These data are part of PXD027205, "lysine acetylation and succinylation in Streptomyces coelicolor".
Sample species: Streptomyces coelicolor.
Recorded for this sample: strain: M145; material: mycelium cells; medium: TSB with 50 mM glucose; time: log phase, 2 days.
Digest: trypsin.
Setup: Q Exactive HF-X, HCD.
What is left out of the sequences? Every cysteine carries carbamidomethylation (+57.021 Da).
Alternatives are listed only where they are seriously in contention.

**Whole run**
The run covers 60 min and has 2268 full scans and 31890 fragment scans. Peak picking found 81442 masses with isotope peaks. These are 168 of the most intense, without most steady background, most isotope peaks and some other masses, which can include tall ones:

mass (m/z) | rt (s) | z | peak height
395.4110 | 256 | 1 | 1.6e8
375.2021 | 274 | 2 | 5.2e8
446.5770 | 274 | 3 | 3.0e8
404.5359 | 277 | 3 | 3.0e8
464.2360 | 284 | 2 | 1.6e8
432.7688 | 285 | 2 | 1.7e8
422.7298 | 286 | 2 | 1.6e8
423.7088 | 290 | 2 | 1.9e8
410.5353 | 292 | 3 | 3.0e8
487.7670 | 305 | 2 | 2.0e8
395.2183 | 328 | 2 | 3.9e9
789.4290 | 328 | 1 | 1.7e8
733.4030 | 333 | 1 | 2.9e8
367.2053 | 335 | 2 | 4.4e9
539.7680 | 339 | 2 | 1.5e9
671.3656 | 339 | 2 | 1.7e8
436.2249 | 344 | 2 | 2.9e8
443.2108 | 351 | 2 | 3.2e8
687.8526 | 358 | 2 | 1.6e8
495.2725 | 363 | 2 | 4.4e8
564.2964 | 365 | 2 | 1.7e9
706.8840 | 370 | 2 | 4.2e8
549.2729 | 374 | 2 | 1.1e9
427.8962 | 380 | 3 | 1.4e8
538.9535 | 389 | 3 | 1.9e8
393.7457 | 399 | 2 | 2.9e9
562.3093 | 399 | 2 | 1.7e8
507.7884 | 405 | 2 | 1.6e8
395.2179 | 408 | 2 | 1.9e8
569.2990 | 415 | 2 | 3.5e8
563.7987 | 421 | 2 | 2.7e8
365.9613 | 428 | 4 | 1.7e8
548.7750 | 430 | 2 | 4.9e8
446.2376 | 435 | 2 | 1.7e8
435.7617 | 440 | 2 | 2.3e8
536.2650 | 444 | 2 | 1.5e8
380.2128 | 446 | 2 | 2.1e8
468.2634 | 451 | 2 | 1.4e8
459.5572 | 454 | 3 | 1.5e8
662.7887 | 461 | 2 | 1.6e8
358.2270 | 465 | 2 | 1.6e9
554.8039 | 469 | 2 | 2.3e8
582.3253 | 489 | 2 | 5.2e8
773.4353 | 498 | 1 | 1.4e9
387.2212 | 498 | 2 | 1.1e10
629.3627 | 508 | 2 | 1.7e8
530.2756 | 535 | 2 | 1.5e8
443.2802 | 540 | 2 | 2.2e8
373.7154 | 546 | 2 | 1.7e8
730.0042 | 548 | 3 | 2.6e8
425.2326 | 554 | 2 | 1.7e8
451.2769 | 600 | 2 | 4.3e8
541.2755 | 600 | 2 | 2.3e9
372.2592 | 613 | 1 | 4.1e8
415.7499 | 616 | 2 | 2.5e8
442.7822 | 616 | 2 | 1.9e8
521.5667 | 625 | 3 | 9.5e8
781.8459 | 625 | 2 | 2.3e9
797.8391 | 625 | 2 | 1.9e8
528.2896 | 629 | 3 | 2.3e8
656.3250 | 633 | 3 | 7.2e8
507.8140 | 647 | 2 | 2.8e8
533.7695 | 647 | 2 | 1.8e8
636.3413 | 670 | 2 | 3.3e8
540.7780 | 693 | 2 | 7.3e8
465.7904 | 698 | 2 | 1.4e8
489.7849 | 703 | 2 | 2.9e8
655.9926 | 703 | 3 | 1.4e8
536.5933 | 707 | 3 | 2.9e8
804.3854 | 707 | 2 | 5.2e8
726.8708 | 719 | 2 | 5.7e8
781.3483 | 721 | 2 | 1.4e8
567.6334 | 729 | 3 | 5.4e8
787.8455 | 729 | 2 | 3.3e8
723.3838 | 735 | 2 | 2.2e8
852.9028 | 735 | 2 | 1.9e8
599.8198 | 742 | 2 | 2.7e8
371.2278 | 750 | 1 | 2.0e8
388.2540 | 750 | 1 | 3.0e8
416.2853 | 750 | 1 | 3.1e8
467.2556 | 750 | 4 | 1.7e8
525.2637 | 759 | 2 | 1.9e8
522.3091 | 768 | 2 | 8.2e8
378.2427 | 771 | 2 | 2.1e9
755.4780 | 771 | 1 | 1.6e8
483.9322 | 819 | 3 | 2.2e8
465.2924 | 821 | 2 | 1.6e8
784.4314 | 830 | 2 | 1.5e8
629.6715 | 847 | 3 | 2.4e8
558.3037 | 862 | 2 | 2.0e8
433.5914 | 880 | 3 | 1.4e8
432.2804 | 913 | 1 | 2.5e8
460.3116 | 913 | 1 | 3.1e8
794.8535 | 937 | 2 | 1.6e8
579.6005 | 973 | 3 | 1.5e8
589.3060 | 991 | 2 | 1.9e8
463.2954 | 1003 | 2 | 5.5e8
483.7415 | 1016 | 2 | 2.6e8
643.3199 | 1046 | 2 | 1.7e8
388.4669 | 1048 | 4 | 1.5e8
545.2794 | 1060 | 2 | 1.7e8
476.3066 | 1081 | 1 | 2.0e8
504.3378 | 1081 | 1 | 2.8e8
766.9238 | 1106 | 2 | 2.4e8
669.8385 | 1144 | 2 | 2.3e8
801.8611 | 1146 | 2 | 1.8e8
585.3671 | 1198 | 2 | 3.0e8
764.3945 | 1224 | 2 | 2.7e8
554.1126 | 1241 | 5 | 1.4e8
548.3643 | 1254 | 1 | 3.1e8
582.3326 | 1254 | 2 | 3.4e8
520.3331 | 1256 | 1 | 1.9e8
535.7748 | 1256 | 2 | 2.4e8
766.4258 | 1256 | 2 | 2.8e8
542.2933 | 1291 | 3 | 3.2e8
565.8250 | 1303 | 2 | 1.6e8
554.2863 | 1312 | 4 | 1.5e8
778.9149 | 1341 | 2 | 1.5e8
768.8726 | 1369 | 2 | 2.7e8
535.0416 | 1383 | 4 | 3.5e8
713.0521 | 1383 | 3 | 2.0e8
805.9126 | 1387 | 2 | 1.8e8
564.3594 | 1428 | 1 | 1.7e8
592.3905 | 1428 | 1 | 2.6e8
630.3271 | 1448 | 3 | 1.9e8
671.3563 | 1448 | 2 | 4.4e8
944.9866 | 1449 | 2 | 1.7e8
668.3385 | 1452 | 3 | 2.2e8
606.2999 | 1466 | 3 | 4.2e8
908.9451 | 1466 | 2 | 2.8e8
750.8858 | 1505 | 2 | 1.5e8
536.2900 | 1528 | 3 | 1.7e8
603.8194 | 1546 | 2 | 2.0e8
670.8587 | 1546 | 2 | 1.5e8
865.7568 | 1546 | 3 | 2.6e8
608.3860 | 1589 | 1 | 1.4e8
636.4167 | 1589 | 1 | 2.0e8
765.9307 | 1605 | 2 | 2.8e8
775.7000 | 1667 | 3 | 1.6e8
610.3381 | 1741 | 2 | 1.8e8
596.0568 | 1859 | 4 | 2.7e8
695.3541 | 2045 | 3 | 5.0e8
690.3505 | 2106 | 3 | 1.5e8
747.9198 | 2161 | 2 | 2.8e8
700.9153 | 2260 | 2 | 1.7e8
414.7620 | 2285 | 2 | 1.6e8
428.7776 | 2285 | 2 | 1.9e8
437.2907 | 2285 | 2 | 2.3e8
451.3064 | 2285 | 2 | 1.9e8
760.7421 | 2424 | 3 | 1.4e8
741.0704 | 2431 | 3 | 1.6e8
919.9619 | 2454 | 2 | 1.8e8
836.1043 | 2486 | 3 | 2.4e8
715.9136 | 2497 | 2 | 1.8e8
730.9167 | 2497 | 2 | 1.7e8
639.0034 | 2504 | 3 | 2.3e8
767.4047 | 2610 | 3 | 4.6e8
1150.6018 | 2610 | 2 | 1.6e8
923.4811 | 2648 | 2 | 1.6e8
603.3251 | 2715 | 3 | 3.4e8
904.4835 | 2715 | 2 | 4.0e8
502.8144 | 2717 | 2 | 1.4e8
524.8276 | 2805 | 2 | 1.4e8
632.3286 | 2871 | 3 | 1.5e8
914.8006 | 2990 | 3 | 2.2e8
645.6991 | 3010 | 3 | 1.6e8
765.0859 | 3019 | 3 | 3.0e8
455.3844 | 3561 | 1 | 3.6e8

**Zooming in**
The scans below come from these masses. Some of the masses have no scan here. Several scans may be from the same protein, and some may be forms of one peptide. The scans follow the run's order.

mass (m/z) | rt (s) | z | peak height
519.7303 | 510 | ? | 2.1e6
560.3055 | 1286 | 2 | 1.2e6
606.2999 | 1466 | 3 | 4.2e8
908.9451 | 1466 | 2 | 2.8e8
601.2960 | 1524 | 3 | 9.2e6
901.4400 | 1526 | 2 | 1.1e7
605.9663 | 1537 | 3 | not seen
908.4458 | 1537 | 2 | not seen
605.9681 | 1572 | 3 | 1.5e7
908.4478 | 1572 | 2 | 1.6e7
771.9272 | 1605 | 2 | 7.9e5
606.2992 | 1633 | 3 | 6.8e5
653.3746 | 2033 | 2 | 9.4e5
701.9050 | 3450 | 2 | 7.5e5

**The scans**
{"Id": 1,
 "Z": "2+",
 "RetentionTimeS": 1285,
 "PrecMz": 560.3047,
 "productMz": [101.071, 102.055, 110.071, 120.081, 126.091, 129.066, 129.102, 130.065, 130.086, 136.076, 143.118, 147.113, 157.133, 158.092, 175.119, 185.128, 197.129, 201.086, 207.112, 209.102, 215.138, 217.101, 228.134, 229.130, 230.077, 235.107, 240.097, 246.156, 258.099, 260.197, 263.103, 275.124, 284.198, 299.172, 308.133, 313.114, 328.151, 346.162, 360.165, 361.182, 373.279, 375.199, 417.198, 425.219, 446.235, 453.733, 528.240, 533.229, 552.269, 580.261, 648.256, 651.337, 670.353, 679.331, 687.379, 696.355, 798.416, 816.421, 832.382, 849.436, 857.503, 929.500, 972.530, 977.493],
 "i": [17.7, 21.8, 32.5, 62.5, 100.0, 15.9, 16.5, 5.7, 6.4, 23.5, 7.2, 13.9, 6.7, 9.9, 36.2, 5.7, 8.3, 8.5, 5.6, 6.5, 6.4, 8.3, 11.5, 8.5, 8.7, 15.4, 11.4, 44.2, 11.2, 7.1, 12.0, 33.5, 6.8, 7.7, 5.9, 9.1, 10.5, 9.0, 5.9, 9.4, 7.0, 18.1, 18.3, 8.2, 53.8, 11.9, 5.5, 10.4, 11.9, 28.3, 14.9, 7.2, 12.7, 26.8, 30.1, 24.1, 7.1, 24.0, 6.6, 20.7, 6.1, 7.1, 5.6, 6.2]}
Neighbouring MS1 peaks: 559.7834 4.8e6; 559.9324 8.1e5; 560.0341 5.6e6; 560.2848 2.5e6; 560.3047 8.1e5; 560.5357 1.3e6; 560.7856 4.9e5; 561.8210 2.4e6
Ion assignments:
* 147.113 = y1 +K
* 260.197 = y2 +L
* 373.279 = y3 +I
* 857.503 = y8
* 972.530 = y9 +D
* 263.103 = b2 +FD
* 648.256 = b6
* 129.102 = y1-H2O
* 130.086 = y1-NH3
* 235.107 = a2
* 102.055 = imm(E)
* 120.081 = imm(F)
Matches: {"FDENAAVILK": "90%"}
From: Large ribosomal subunit protein uL14 (rplN, Q9L0D0)

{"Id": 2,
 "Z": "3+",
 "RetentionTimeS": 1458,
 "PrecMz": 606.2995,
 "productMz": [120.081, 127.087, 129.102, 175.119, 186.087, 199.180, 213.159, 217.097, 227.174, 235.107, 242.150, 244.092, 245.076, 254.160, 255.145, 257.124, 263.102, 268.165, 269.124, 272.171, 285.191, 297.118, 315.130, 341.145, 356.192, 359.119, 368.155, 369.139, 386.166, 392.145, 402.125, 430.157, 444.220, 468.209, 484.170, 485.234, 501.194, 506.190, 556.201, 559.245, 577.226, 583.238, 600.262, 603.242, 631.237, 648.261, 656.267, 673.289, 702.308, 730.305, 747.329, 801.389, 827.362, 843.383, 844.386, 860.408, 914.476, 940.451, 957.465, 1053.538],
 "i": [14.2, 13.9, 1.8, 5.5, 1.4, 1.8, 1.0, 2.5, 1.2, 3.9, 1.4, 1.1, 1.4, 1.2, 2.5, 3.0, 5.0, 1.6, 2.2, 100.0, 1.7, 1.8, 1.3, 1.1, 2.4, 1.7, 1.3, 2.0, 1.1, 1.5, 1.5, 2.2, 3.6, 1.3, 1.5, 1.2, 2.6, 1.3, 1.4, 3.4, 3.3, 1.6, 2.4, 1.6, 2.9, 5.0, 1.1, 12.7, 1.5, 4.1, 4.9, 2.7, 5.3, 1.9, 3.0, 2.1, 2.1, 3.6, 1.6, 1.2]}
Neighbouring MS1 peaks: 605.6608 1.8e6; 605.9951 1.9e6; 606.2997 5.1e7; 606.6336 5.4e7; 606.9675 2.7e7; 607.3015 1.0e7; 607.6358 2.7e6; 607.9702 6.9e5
Compared with scan 1, this peptide measures about 697.28 Da heavier. Shared peaks include scan 1's b2 and b6. Moved by the same mass: scan 1's y1 to 844.386 (y7 here), y2 to 957.465 (y8 here).
Ion assignments:
* 175.119 = y1 +R
* 272.171 = y2 +P
* 444.220 = y4 +GD
* 559.245 = y5 +D
* 673.289 = y6 +N
* 844.386 = y7 +K(carb)
* 957.465 = y8 +L
* 263.102 = b2 +FD
* 392.145 = b3 +E
* 506.190 = b4 +N
* 577.226 = b5 +A
* 648.261 = b6 +A
* 747.329 = b7 +V
* 860.408 = b8 +I
* 254.160 = y2-H2O
* 255.145 = y2-NH3
* 656.267 = y6-NH3
* 827.362 = y7-NH3
* 940.451 = y8-NH3
* 1053.538 = y9-NH3
* 631.237 = b6-NH3
* 730.305 = b7-NH3
* 843.383 = b8-NH3
* 235.107 = a2
* 186.087 = internal NA
* 199.180 = internal IL-CO
* 213.159 = internal VI
* 227.174 = internal IL
* 242.150 = internal AAV
* 244.092 = internal EN
* 245.076 = internal DE
* 257.124 = internal NAA
* 285.191 = internal LK(carb)
* 297.118 = internal ENA-H2O
* 315.130 = internal ENA
* 356.192 = internal NAAV
* 359.119 = internal DEN
* 386.166 = internal ENAA
* 402.125 = internal NDGD
* 430.157 = internal DENA
* 120.081 = imm(F)
Matches: {"FDENAAVILK(carb)NDGDPR": "90%"}
From: Large ribosomal subunit protein uL14 (rplN, Q9L0D0)

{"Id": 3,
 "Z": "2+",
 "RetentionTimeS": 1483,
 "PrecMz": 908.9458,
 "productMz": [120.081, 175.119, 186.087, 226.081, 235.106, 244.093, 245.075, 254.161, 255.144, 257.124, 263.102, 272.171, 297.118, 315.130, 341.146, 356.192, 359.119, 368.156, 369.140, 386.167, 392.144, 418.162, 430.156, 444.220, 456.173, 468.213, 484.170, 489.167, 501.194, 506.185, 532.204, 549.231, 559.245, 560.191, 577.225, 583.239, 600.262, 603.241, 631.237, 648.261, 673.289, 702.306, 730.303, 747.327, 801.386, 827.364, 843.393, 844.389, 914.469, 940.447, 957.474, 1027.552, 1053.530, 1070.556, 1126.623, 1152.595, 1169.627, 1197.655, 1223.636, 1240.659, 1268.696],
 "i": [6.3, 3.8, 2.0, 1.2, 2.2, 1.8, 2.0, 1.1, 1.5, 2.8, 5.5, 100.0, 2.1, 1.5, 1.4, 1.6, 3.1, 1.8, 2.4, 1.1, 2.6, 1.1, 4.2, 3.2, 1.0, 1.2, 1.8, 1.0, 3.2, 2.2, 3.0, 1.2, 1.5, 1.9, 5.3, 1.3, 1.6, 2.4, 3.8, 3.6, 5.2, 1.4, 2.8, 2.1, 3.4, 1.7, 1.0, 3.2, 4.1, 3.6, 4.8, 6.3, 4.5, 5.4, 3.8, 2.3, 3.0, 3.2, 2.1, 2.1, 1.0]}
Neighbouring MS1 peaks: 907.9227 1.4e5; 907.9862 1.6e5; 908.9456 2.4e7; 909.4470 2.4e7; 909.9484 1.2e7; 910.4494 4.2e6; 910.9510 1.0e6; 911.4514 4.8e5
Same neutral mass as scan 2, at another charge and at about the same time. The peaks in common include that scan's b7, y1, y2, y4, y5, y6, y7 and y8.
Ion assignments:
* 175.119 = y1 +R
* 272.171 = y2 +P
* 444.220 = y4 +GD
* 559.245 = y5 +D
* 673.289 = y6 +N
* 844.389 = y7 +K(carb)
* 957.474 = y8 +L
* 1070.556 = y9 +I
* 1169.627 = y10 +V
* 1240.659 = y11 +A
* 263.102 = b2 +FD
* 392.144 = b3 +E
* 506.185 = b4 +N
* 577.225 = b5 +A
* 648.261 = b6 +A
* 747.327 = b7 +V
* 254.161 = y2-H2O
* 255.144 = y2-NH3
* 827.364 = y7-NH3
* 940.447 = y8-NH3
* 1053.530 = y9-NH3
* 1152.595 = y10-NH3
* 1223.636 = y11-NH3
* 631.237 = b6-NH3
* 730.303 = b7-NH3
* 843.393 = b8-NH3
* 235.106 = a2
* 549.231 = a5
* 186.087 = internal NA
* 226.081 = internal EN-H2O
* 244.093 = internal EN
* 245.075 = internal DE
* 257.124 = internal NAA
* 297.118 = internal ENA-H2O
* 315.130 = internal ENA
* 356.192 = internal NAAV
* 359.119 = internal DEN
* 386.167 = internal ENAA
* 430.156 = internal DENA
* 120.081 = imm(F)
Matches: {"FDENAAVILK(carb)NDGDPR": "90%"}
From: Large ribosomal subunit protein uL14 (rplN, Q9L0D0)

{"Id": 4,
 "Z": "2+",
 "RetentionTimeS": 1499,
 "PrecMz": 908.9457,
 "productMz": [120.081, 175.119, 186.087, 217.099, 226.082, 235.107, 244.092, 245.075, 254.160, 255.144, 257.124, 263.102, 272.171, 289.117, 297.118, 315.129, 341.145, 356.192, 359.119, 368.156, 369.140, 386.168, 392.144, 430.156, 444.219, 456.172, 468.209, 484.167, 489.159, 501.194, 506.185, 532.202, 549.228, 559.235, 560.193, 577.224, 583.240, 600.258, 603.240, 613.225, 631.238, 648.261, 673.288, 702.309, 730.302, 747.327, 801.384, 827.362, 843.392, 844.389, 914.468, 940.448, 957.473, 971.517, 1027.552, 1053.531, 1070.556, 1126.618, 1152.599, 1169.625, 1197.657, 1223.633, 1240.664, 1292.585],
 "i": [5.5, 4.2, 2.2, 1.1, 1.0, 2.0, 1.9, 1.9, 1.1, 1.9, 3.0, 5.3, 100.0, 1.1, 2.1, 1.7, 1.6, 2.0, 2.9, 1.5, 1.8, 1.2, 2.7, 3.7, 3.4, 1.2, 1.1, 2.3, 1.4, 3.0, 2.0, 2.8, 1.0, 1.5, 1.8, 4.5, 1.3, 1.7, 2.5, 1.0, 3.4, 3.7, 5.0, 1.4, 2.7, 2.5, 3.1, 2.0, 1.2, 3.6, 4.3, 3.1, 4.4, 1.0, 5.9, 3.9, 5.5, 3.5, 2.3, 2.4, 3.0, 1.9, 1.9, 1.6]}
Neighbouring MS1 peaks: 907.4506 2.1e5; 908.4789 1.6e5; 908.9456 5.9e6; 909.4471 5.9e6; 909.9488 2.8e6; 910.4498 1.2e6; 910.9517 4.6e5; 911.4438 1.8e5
Same neutral mass as scan 2, in a different charge state. The peaks in common include that scan's b6, b7, y1, y2, y4, y6, y7 and y8.
Ion assignments:
* 175.119 = y1 +R
* 272.171 = y2 +P
* 444.219 = y4 +GD
* 673.288 = y6 +ND
* 844.389 = y7 +K(carb)
* 957.473 = y8 +L
* 1070.556 = y9 +I
* 1169.625 = y10 +V
* 1240.664 = y11 +A
* 263.102 = b2 +FD
* 392.144 = b3 +E
* 506.185 = b4 +N
* 577.224 = b5 +A
* 648.261 = b6 +A
* 747.327 = b7 +V
* 254.160 = y2-H2O
* 255.144 = y2-NH3
* 827.362 = y7-NH3
* 940.448 = y8-NH3
* 1053.531 = y9-NH3
* 1152.599 = y10-NH3
* 1223.633 = y11-NH3
* 489.159 = b4-NH3
* 560.193 = b5-NH3
* 631.238 = b6-NH3
* 730.302 = b7-NH3
* 843.392 = b8-NH3
* 235.107 = a2
* 549.228 = a5
* 186.087 = internal NA
* 226.082 = internal EN-H2O
* 244.092 = internal EN
* 245.075 = internal DE
* 257.124 = internal NAA
* 297.118 = internal ENA-H2O
* 315.129 = internal ENA
* 356.192 = internal NAAV
* 359.119 = internal DEN
* 386.168 = internal ENAA
* 430.156 = internal DENA
* 120.081 = imm(F)
Matches: {"FDENAAVILK(carb)NDGDPR": "90%"}
From: Large ribosomal subunit protein uL14 (rplN, Q9L0D0)

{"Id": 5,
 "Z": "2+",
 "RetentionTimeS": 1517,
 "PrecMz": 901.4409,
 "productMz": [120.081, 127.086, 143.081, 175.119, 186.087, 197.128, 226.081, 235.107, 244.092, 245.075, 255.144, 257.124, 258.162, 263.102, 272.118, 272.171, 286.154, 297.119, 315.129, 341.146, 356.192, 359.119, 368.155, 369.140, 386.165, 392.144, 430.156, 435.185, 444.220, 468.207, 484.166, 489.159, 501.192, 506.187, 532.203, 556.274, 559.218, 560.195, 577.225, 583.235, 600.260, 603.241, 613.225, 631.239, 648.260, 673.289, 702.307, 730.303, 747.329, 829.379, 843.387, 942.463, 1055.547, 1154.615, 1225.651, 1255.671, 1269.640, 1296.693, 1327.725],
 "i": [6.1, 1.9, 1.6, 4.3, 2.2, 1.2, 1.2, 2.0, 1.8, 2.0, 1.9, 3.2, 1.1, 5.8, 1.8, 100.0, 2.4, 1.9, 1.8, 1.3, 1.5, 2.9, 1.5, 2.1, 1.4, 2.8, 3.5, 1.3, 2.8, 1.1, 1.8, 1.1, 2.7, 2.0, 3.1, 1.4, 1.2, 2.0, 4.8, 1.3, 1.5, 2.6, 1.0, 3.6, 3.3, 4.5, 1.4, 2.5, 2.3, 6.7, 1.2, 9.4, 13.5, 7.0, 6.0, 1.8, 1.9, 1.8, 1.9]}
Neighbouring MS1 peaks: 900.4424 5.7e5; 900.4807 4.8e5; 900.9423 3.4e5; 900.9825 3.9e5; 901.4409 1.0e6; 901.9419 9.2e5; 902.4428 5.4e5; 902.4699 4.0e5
Against scan 2, the neutral mass is about 15.01 Da lighter. The peaks in common include that scan's b4, b5, b6, b7, y1, y2, y4 and y6. Shifted by that mass: scan 2's y7 to 829.379, y8 to 942.463.
Ion assignments:
* 175.119 = y1 +R
* 272.171 = y2 +P
* 444.220 = y4 +GD
* 673.289 = y6 +ND
* 829.379 = y7 +K(fo)
* 942.463 = y8 +L
* 1055.547 = y9 +I
* 1154.615 = y10 +V
* 1225.651 = y11 +A
* 1296.693 = y12 +A
* 263.102 = b2 +FD
* 392.144 = b3 +E
* 506.187 = b4 +N
* 577.225 = b5 +A
* 648.260 = b6 +A
* 747.329 = b7 +V
* 255.144 = y2-NH3
* 489.159 = b4-NH3
* 559.218 = b5-H2O
* 560.195 = b5-NH3
* 631.239 = b6-NH3
* 730.303 = b7-NH3
* 843.387 = b8-NH3
* 235.107 = a2
* 143.081 = internal AA
* 186.087 = internal NA
* 226.081 = internal EN-H2O
* 244.092 = internal EN
* 245.075 = internal DE
* 257.124 = internal NAA
* 297.119 = internal ENA-H2O
* 315.129 = internal ENA
* 356.192 = internal NAAV
* 359.119 = internal DEN
* 386.165 = internal K(fo)ND
* 430.156 = internal DENA
* 120.081 = imm(F)
Matches: {"FDENAAVILK(fo)NDGDPR": "90%"}
From: Large ribosomal subunit protein uL14 (rplN, Q9L0D0)

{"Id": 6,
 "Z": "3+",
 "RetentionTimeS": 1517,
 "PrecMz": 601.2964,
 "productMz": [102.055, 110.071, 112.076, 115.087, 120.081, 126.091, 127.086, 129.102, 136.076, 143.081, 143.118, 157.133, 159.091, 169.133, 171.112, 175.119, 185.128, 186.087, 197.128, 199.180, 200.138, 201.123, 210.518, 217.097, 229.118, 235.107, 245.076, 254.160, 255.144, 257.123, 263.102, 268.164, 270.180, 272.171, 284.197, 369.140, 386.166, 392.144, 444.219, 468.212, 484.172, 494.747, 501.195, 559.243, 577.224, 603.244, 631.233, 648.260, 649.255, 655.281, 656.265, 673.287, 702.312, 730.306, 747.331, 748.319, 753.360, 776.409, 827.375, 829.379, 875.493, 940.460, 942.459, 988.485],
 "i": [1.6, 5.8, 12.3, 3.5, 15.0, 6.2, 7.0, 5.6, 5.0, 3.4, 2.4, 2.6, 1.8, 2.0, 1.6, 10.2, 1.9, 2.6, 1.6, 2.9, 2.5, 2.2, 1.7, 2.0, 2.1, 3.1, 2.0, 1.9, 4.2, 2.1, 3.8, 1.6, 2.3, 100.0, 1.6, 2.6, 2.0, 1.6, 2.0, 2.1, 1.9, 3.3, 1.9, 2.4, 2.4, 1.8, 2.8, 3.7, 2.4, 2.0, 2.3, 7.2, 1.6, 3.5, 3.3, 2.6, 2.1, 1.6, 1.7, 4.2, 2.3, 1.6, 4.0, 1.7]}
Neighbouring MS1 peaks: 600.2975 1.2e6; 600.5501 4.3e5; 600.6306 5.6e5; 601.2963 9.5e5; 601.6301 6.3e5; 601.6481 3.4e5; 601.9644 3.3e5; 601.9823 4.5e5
Same neutral mass as scan 5, at another charge and at about the same time. Shared peaks include that scan's b6, b7, y1, y2, y4, y6, y7 and y8.
Ion assignments:
* 175.119 = y1 +R
* 272.171 = y2 +P
* 444.219 = y4 +GD
* 559.243 = y5 +D
* 673.287 = y6 +N
* 829.379 = y7 +K(fo)
* 942.459 = y8 +L
* 263.102 = b2 +FD
* 392.144 = b3 +E
* 577.224 = b5 +NA
* 648.260 = b6 +A
* 747.331 = b7 +V
* 254.160 = y2-H2O
* 255.144 = y2-NH3
* 655.281 = y6-H2O
* 656.265 = y6-NH3
* 631.233 = b6-NH3
* 730.306 = b7-NH3
* 235.107 = a2
* 115.087 = internal AA-CO
* 143.081 = internal AA
* 143.118 = internal AV-CO
* 171.112 = internal AV
* 186.087 = internal NA
* 245.076 = internal DE
* 257.123 = internal NAA
* 270.180 = internal LK(fo)
* 284.197 = internal AVI
* 386.166 = internal K(fo)ND
* 102.055 = imm(E)
* 120.081 = imm(F)
Matches: {"FDENAAVILK(fo)NDGDPR": "90%"}
From: Large ribosomal subunit protein uL14 (rplN, Q9L0D0)

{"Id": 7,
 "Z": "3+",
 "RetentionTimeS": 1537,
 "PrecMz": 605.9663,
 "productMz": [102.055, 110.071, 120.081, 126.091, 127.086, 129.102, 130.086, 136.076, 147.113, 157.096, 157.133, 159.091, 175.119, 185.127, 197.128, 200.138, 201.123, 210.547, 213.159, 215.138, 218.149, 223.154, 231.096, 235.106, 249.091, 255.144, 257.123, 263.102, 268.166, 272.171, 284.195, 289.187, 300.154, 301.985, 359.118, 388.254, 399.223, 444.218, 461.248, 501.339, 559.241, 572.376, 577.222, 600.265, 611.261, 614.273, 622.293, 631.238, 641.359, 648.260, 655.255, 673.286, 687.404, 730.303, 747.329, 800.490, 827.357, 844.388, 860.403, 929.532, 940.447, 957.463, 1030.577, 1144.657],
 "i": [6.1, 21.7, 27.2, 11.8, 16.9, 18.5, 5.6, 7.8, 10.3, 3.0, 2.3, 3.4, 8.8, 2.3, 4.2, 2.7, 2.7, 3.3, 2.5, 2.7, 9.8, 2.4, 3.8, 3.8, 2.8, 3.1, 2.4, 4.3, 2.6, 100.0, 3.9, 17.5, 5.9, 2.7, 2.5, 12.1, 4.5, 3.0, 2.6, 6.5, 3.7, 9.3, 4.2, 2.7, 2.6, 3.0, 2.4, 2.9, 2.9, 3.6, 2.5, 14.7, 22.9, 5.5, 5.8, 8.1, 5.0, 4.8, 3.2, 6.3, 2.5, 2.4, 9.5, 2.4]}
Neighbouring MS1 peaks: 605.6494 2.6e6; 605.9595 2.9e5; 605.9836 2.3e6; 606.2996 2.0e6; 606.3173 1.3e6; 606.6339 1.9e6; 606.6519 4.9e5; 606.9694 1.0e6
Compared with scan 2, the neutral mass is about 1.00 Da lighter. Shared peaks include that scan's b6, b7, b8, y1, y2, y4, y5 and y6.
Ion assignments:
* 175.119 = y1 +R
* 272.171 = y2 +P
* 444.218 = y4 +GD
* 559.241 = y5 +D
* 673.286 = y6 +N
* 263.102 = b2 +FD
* 577.222 = b5 +ENA
* 648.260 = b6 +A
* 747.329 = b7 +V
* 860.403 = b8 +I
* 255.144 = y2-NH3
* 631.238 = b6-NH3
* 730.303 = b7-NH3
* 235.106 = a2
* 257.123 = internal NAA
* 284.195 = internal AVI
* 359.118 = internal DEN
* 102.055 = imm(E)
* 120.081 = imm(F)
* 126.091 = imm(K(ac)-NH3)
Matches: {"FDENAAVILK(ac)NDGDPR": "99%"}
From: Large ribosomal subunit protein uL14 (rplN, Q9L0D0)

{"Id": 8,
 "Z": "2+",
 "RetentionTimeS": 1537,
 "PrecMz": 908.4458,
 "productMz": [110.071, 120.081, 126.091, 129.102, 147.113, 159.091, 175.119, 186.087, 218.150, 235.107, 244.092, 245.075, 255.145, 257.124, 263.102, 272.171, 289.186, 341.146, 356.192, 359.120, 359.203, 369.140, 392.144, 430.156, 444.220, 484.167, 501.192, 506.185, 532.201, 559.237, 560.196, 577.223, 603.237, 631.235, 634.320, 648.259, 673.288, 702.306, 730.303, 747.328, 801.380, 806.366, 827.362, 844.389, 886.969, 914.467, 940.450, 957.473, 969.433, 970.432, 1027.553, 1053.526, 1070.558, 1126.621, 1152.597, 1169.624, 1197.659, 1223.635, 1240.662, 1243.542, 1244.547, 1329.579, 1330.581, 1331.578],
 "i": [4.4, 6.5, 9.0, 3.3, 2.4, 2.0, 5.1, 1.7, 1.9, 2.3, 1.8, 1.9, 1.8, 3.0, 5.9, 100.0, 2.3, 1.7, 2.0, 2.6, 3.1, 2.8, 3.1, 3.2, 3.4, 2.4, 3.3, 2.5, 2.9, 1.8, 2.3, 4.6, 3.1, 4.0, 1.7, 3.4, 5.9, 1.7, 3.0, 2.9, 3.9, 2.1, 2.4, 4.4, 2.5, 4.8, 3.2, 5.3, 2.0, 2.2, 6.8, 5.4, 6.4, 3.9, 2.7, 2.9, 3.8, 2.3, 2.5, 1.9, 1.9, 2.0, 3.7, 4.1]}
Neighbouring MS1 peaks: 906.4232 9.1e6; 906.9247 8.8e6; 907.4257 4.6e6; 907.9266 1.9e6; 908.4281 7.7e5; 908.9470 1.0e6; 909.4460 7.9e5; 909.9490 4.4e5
The same neutral mass as scan 7, in a different charge state and at about the same time. Recurring here: that scan's b2, b5, b6, b7, y1, y2, y4 and y6.
Ion assignments:
* 175.119 = y1 +R
* 272.171 = y2 +P
* 444.220 = y4 +GD
* 673.288 = y6 +ND
* 263.102 = b2 +FD
* 392.144 = b3 +E
* 506.185 = b4 +N
* 577.223 = b5 +A
* 648.259 = b6 +A
* 747.328 = b7 +V
* 255.145 = y2-NH3
* 560.196 = b5-NH3
* 631.235 = b6-NH3
* 730.303 = b7-NH3
* 235.107 = a2
* 186.087 = internal NA
* 244.092 = internal EN
* 245.075 = internal DE
* 257.124 = internal NAA
* 356.192 = internal NAAV
* 359.120 = internal DEN
* 430.156 = internal DENA
* 120.081 = imm(F)
* 126.091 = imm(K(ac)-NH3)
Matches: {"FDENAAVILK(ac)NDGDPR": "99%"}
From: Large ribosomal subunit protein uL14 (rplN, Q9L0D0)

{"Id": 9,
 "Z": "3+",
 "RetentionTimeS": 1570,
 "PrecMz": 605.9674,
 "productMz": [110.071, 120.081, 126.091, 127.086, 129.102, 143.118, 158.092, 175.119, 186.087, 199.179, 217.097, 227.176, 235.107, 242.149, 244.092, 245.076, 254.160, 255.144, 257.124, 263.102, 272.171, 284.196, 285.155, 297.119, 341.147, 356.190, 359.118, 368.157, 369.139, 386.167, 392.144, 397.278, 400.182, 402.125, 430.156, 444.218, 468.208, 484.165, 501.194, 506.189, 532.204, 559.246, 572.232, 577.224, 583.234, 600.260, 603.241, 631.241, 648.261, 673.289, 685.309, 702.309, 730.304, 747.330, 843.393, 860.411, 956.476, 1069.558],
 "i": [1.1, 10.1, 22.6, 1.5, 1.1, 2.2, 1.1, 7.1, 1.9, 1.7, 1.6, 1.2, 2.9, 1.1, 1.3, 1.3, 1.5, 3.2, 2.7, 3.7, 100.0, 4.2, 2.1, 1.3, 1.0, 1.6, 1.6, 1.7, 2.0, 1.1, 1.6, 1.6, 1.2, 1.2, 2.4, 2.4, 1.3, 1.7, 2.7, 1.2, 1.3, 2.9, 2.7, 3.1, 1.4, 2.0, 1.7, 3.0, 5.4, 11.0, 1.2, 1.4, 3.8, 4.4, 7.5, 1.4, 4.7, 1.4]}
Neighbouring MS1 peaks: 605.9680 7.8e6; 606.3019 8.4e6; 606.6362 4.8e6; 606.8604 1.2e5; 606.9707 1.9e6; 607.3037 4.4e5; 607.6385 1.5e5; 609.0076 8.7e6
The same precursor as scan 7. The peaks in common include scan 7's b6, b7, b8, y1, y2, y4, y5 and y6.
Ion assignments:
* 175.119 = y1 +R
* 272.171 = y2 +P
* 444.218 = y4 +GD
* 559.246 = y5 +D
* 673.289 = y6 +N
* 843.393 = y7 +K(ac)
* 956.476 = y8 +L
* 1069.558 = y9 +I
* 263.102 = b2 +FD
* 392.144 = b3 +E
* 506.189 = b4 +N
* 577.224 = b5 +A
* 648.261 = b6 +A
* 747.330 = b7 +V
* 860.411 = b8 +I
* 158.092 = y1-NH3
* 254.160 = y2-H2O
* 255.144 = y2-NH3
* 631.241 = b6-NH3
* 730.304 = b7-NH3
* 235.107 = a2
* 186.087 = internal NA
* 199.179 = internal IL-CO
* 227.176 = internal IL
* 242.149 = internal AAV
* 244.092 = internal EN
* 245.076 = internal DE
* 257.124 = internal NAA
* 284.196 = internal LK(ac)
* 285.155 = internal K(ac)N
* 356.190 = internal NAAV
* 359.118 = internal DEN
* 386.167 = internal ENAA
* 397.278 = internal ILK(ac)
* 400.182 = internal K(ac)ND
* 402.125 = internal NDGD
* 430.156 = internal DENA
* 120.081 = imm(F)
* 126.091 = imm(K(ac)-NH3)
* 143.118 = imm(K(ac))
Matches: {"FDENAAVILK(ac)NDGDPR": "99%"}
From: Large ribosomal subunit protein uL14 (rplN, Q9L0D0)

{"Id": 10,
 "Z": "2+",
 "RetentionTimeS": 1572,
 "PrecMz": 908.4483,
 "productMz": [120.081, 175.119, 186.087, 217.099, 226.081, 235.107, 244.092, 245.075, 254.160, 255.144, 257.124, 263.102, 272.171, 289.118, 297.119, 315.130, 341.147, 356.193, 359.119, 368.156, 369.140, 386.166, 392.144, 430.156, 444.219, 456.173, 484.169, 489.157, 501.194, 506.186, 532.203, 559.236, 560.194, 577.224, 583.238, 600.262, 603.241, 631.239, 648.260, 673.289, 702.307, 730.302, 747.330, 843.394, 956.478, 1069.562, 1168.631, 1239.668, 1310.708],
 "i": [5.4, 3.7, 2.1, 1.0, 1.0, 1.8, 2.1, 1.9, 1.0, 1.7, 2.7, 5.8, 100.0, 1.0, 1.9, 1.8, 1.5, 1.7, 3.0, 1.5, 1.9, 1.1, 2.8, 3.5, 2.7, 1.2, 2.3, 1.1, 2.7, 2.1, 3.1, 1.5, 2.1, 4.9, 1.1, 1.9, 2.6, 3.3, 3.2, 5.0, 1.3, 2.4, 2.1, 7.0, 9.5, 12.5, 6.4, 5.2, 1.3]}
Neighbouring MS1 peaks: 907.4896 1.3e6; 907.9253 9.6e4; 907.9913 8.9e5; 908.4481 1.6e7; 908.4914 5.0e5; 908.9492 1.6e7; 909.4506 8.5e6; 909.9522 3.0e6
The same neutral mass as scan 9, at another charge and at about the same time. The peaks in common include scan 9's b7, y1, y2, y4, y6, y7, y8 and y9.
Ion assignments:
* 175.119 = y1 +R
* 272.171 = y2 +P
* 444.219 = y4 +GD
* 673.289 = y6 +ND
* 843.394 = y7 +K(ac)
* 956.478 = y8 +L
* 1069.562 = y9 +I
* 1168.631 = y10 +V
* 1239.668 = y11 +A
* 1310.708 = y12 +A
* 263.102 = b2 +FD
* 392.144 = b3 +E
* 506.186 = b4 +N
* 577.224 = b5 +A
* 648.260 = b6 +A
* 747.330 = b7 +V
* 254.160 = y2-H2O
* 255.144 = y2-NH3
* 489.157 = b4-NH3
* 560.194 = b5-NH3
* 631.239 = b6-NH3
* 730.302 = b7-NH3
* 235.107 = a2
* 186.087 = internal NA
* 226.081 = internal EN-H2O
* 244.092 = internal EN
* 245.075 = internal DE
* 257.124 = internal NAA
* 297.119 = internal ENA-H2O
* 315.130 = internal ENA
* 356.193 = internal NAAV
* 359.119 = internal DEN
* 386.166 = internal ENAA
* 430.156 = internal DENA
* 120.081 = imm(F)
Matches: {"FDENAAVILK(ac)NDGDPR": "99%"}
From: Large ribosomal subunit protein uL14 (rplN, Q9L0D0)

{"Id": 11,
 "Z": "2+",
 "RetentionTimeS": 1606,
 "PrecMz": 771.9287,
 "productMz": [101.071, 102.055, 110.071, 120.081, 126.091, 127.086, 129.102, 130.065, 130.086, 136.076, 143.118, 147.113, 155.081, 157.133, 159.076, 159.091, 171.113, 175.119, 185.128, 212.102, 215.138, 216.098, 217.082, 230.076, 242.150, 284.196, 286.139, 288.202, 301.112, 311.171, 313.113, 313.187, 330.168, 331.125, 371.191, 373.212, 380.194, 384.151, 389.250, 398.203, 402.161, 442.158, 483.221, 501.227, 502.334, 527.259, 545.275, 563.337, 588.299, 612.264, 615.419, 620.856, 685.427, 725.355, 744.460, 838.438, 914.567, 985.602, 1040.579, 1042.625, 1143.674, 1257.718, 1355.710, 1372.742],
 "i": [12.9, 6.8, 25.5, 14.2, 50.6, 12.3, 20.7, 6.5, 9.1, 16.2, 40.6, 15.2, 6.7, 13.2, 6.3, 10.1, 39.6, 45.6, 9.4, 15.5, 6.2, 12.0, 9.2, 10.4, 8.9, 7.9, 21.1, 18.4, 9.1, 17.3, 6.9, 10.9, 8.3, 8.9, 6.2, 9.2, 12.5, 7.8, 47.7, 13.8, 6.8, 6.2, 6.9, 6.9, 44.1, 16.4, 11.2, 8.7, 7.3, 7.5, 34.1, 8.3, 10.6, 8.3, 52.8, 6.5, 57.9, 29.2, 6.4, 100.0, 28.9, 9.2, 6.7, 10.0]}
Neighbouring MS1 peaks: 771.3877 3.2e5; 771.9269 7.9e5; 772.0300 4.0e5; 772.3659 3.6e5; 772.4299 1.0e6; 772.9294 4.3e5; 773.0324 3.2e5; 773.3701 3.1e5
Ion assignments:
* 175.119 = y1 +R
* 288.202 = y2 +I
* 389.250 = y3 +T
* 502.334 = y4 +L
* 615.419 = y5 +I
* 744.460 = y6 +E
* 914.567 = y7 +K(ac)
* 985.602 = y8 +A
* 1042.625 = y9 +G
* 1143.674 = y10 +T
* 1257.718 = y11 +N
* 1372.742 = y12 +D
* 171.113 = b2 +VA
* 286.139 = b3 +D
* 501.227 = b5 +NT
* 563.337 = y10-H2O++
* 1355.710 = y12-NH3
* 483.221 = b5-H2O
* 612.264 = b7-NH3
* 143.118 = a2
* 159.076 = internal TG
* 215.138 = internal LT
* 216.098 = internal NT
* 230.076 = internal DN
* 242.150 = internal AK(ac)
* 301.112 = internal ADN
* 313.113 = internal DNT-H2O
* 331.125 = internal DNT
* 371.191 = internal AK(ac)E
* 402.161 = internal ADNT
* 102.055 = imm(E)
* 126.091 = imm(K(ac)-NH3)
Matches: {"VADNTGAK(ac)EILTIR": "99%"}
From: Large ribosomal subunit protein uL14 (rplN, Q9L0D0)

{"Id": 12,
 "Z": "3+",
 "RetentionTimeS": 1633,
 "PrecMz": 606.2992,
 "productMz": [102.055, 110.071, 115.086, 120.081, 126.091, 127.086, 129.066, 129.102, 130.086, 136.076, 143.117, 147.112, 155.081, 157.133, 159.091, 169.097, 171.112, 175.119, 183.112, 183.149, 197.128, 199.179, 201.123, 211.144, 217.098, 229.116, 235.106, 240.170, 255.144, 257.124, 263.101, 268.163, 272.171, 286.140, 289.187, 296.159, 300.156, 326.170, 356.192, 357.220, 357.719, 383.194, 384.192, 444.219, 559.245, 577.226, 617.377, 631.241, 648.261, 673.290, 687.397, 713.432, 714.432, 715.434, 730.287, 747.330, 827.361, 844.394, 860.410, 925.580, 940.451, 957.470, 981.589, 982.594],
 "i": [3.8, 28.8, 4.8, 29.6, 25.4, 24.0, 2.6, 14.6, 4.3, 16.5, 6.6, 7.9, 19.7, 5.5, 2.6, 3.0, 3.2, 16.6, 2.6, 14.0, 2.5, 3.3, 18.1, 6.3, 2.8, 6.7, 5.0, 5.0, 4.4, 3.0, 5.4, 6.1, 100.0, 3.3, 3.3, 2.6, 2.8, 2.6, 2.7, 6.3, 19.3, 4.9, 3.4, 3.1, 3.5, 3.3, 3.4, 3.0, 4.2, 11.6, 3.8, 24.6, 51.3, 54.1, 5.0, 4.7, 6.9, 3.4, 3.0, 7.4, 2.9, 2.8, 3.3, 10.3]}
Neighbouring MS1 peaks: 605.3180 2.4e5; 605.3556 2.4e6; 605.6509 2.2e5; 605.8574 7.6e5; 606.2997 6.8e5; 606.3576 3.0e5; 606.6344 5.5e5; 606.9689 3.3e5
Same precursor as scan 2, but 3 min later. The peaks in common include that scan's b8, y1, y2, y4, y5, y6, y7 and y8.
Ion assignments:
* 175.119 = y1 +R
* 272.171 = y2 +P
* 444.219 = y4 +GD
* 559.245 = y5 +D
* 673.290 = y6 +N
* 844.394 = y7 +K(carb)
* 957.470 = y8 +L
* 263.101 = b2 +FD
* 577.226 = b5 +ENA
* 648.261 = b6 +A
* 747.330 = b7 +V
* 860.410 = b8 +I
* 255.144 = y2-NH3
* 827.361 = y7-NH3
* 940.451 = y8-NH3
* 631.241 = b6-NH3
* 235.106 = a2
* 257.124 = internal NAA
* 356.192 = internal NAAV
* 102.055 = imm(E)
* 120.081 = imm(F)
Matches: {"FDENAAVILK(carb)NDGDPR": "90%"}
From: Large ribosomal subunit protein uL14 (rplN, Q9L0D0)

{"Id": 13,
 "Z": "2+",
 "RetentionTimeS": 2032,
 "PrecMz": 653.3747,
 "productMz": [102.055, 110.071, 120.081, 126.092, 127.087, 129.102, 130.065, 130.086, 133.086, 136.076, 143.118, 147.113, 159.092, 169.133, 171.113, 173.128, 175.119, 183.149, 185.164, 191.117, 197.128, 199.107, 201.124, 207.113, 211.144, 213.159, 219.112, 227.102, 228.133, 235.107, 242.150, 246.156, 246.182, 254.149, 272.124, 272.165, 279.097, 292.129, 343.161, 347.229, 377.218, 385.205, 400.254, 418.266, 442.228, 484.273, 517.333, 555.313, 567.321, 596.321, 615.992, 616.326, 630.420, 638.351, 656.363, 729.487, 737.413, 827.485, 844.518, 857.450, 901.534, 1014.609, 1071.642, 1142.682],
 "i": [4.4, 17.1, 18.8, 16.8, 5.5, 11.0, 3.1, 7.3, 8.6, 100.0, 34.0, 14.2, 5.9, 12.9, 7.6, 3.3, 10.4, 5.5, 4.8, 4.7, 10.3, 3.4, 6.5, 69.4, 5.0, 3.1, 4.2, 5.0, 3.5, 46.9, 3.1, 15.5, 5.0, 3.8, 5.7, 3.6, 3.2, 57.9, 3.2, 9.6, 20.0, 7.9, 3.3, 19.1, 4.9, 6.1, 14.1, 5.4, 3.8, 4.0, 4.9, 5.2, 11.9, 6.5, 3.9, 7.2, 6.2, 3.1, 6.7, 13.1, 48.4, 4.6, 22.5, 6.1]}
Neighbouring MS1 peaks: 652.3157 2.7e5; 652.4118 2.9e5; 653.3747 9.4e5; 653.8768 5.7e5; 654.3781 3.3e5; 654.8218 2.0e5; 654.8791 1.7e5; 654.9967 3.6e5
Ion assignments:
* 147.113 = y1 +K
* 246.182 = y2 +V
* 347.229 = y3 +T
* 418.266 = y4 +A
* 517.333 = y5 +V
* 630.420 = y6 +I
* 729.487 = y7 +V
* 844.518 = y8 +D
* 901.534 = y9 +G
* 1014.609 = y10 +I
* 1071.642 = y11 +G
* 1142.682 = y12 +A
* 235.107 = b2 +YA
* 292.129 = b3 +G
* 129.102 = y1-H2O
* 130.086 = y1-NH3
* 400.254 = y4-H2O
* 827.485 = y8-NH3
* 207.113 = a2
* 143.118 = internal GI-CO
* 171.113 = internal GI
* 173.128 = internal TV-CO
* 185.164 = internal VI-CO
* 201.124 = internal TV
* 213.159 = internal VI
* 228.133 = internal GIG
* 242.150 = internal AGI
* 272.124 = internal GDV
* 343.161 = internal GIGD
* 385.205 = internal IGDV
* 136.076 = imm(Y)
Matches: {"YAGIGDVIVATVK": "99%"}
From: Large ribosomal subunit protein uL14 (rplN, Q9L0D0)

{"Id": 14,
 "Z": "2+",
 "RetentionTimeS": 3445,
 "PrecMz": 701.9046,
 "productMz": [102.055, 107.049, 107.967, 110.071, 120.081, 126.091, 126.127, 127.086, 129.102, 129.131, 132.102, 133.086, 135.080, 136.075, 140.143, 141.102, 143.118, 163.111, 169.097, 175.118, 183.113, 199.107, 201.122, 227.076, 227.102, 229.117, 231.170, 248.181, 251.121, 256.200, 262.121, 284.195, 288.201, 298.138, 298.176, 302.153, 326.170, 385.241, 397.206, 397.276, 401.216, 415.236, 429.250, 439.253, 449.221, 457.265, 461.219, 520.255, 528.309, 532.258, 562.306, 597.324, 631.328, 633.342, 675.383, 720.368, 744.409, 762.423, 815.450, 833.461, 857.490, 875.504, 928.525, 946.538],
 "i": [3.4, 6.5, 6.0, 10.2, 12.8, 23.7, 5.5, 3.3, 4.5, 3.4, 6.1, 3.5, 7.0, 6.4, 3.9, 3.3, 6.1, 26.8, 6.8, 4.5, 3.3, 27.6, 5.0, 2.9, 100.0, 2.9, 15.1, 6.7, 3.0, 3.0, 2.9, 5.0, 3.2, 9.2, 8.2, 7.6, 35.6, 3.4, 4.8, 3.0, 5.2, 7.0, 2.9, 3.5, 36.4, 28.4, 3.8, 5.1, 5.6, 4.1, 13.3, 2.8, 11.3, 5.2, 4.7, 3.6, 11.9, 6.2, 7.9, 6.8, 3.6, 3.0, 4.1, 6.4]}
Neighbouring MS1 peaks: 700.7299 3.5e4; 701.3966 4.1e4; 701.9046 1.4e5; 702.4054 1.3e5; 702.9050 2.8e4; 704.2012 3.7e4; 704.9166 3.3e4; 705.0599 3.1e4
Ion assignments:
* 132.102 = y1 +L
* 231.170 = y2 +V
* 457.265 = y4 +PE
* 449.221 = b3 +FMK(ac)
* 562.306 = b4 +I
* 675.383 = b5 +I
* 762.423 = b6 +S
* 875.504 = b7 +L
* 946.538 = b8 +A
* 439.253 = y4-H2O
* 744.409 = b6-H2O
* 857.490 = b7-H2O
* 429.250 = b7-H2O++
* 928.525 = b8-H2O
* 251.121 = a2
* 298.138 = internal APE
* 326.170 = internal PEV
* 385.241 = internal ISLA
* 397.206 = internal APEV
* 415.236 = internal MK(ac)I
* 102.055 = imm(E)
* 120.081 = imm(F)
* 126.091 = imm(K(ac)-NH3)
* 143.118 = imm(K(ac))
Matches: {"FMK(ac)IISLAPEVL": "99%"}
From: Large ribosomal subunit protein uL14 (rplN, Q9L0D0)

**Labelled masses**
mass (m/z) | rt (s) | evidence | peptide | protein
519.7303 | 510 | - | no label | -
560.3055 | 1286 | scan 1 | FDENAAVILK | rplN
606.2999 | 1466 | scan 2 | FDENAAVILK(carb)NDGDPR | rplN
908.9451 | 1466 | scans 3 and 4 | FDENAAVILK(carb)NDGDPR | rplN
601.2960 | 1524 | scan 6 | FDENAAVILK(fo)NDGDPR | rplN
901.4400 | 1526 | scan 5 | FDENAAVILK(fo)NDGDPR | rplN
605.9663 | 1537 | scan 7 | FDENAAVILK(ac)NDGDPR | rplN
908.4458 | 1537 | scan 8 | FDENAAVILK(ac)NDGDPR | rplN
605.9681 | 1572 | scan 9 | FDENAAVILK(ac)NDGDPR | rplN
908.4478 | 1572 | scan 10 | FDENAAVILK(ac)NDGDPR | rplN
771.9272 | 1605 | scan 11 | VADNTGAK(ac)EILTIR | rplN
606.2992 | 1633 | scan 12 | FDENAAVILK(carb)NDGDPR | rplN
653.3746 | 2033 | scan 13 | YAGIGDVIVATVK | rplN
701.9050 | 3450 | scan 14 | FMK(ac)IISLAPEVL | rplN

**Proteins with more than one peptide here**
- Scans 1, 2, 3, 4, 5, 6, 7, 8, 9, 10, 11, 12, 13 and 14: 5 peptides of Large ribosomal subunit protein uL14 (rplN, Q9L0D0). These scans cover residues 10-23, 32-44, 79-94 and 111-122 of its 122 residues.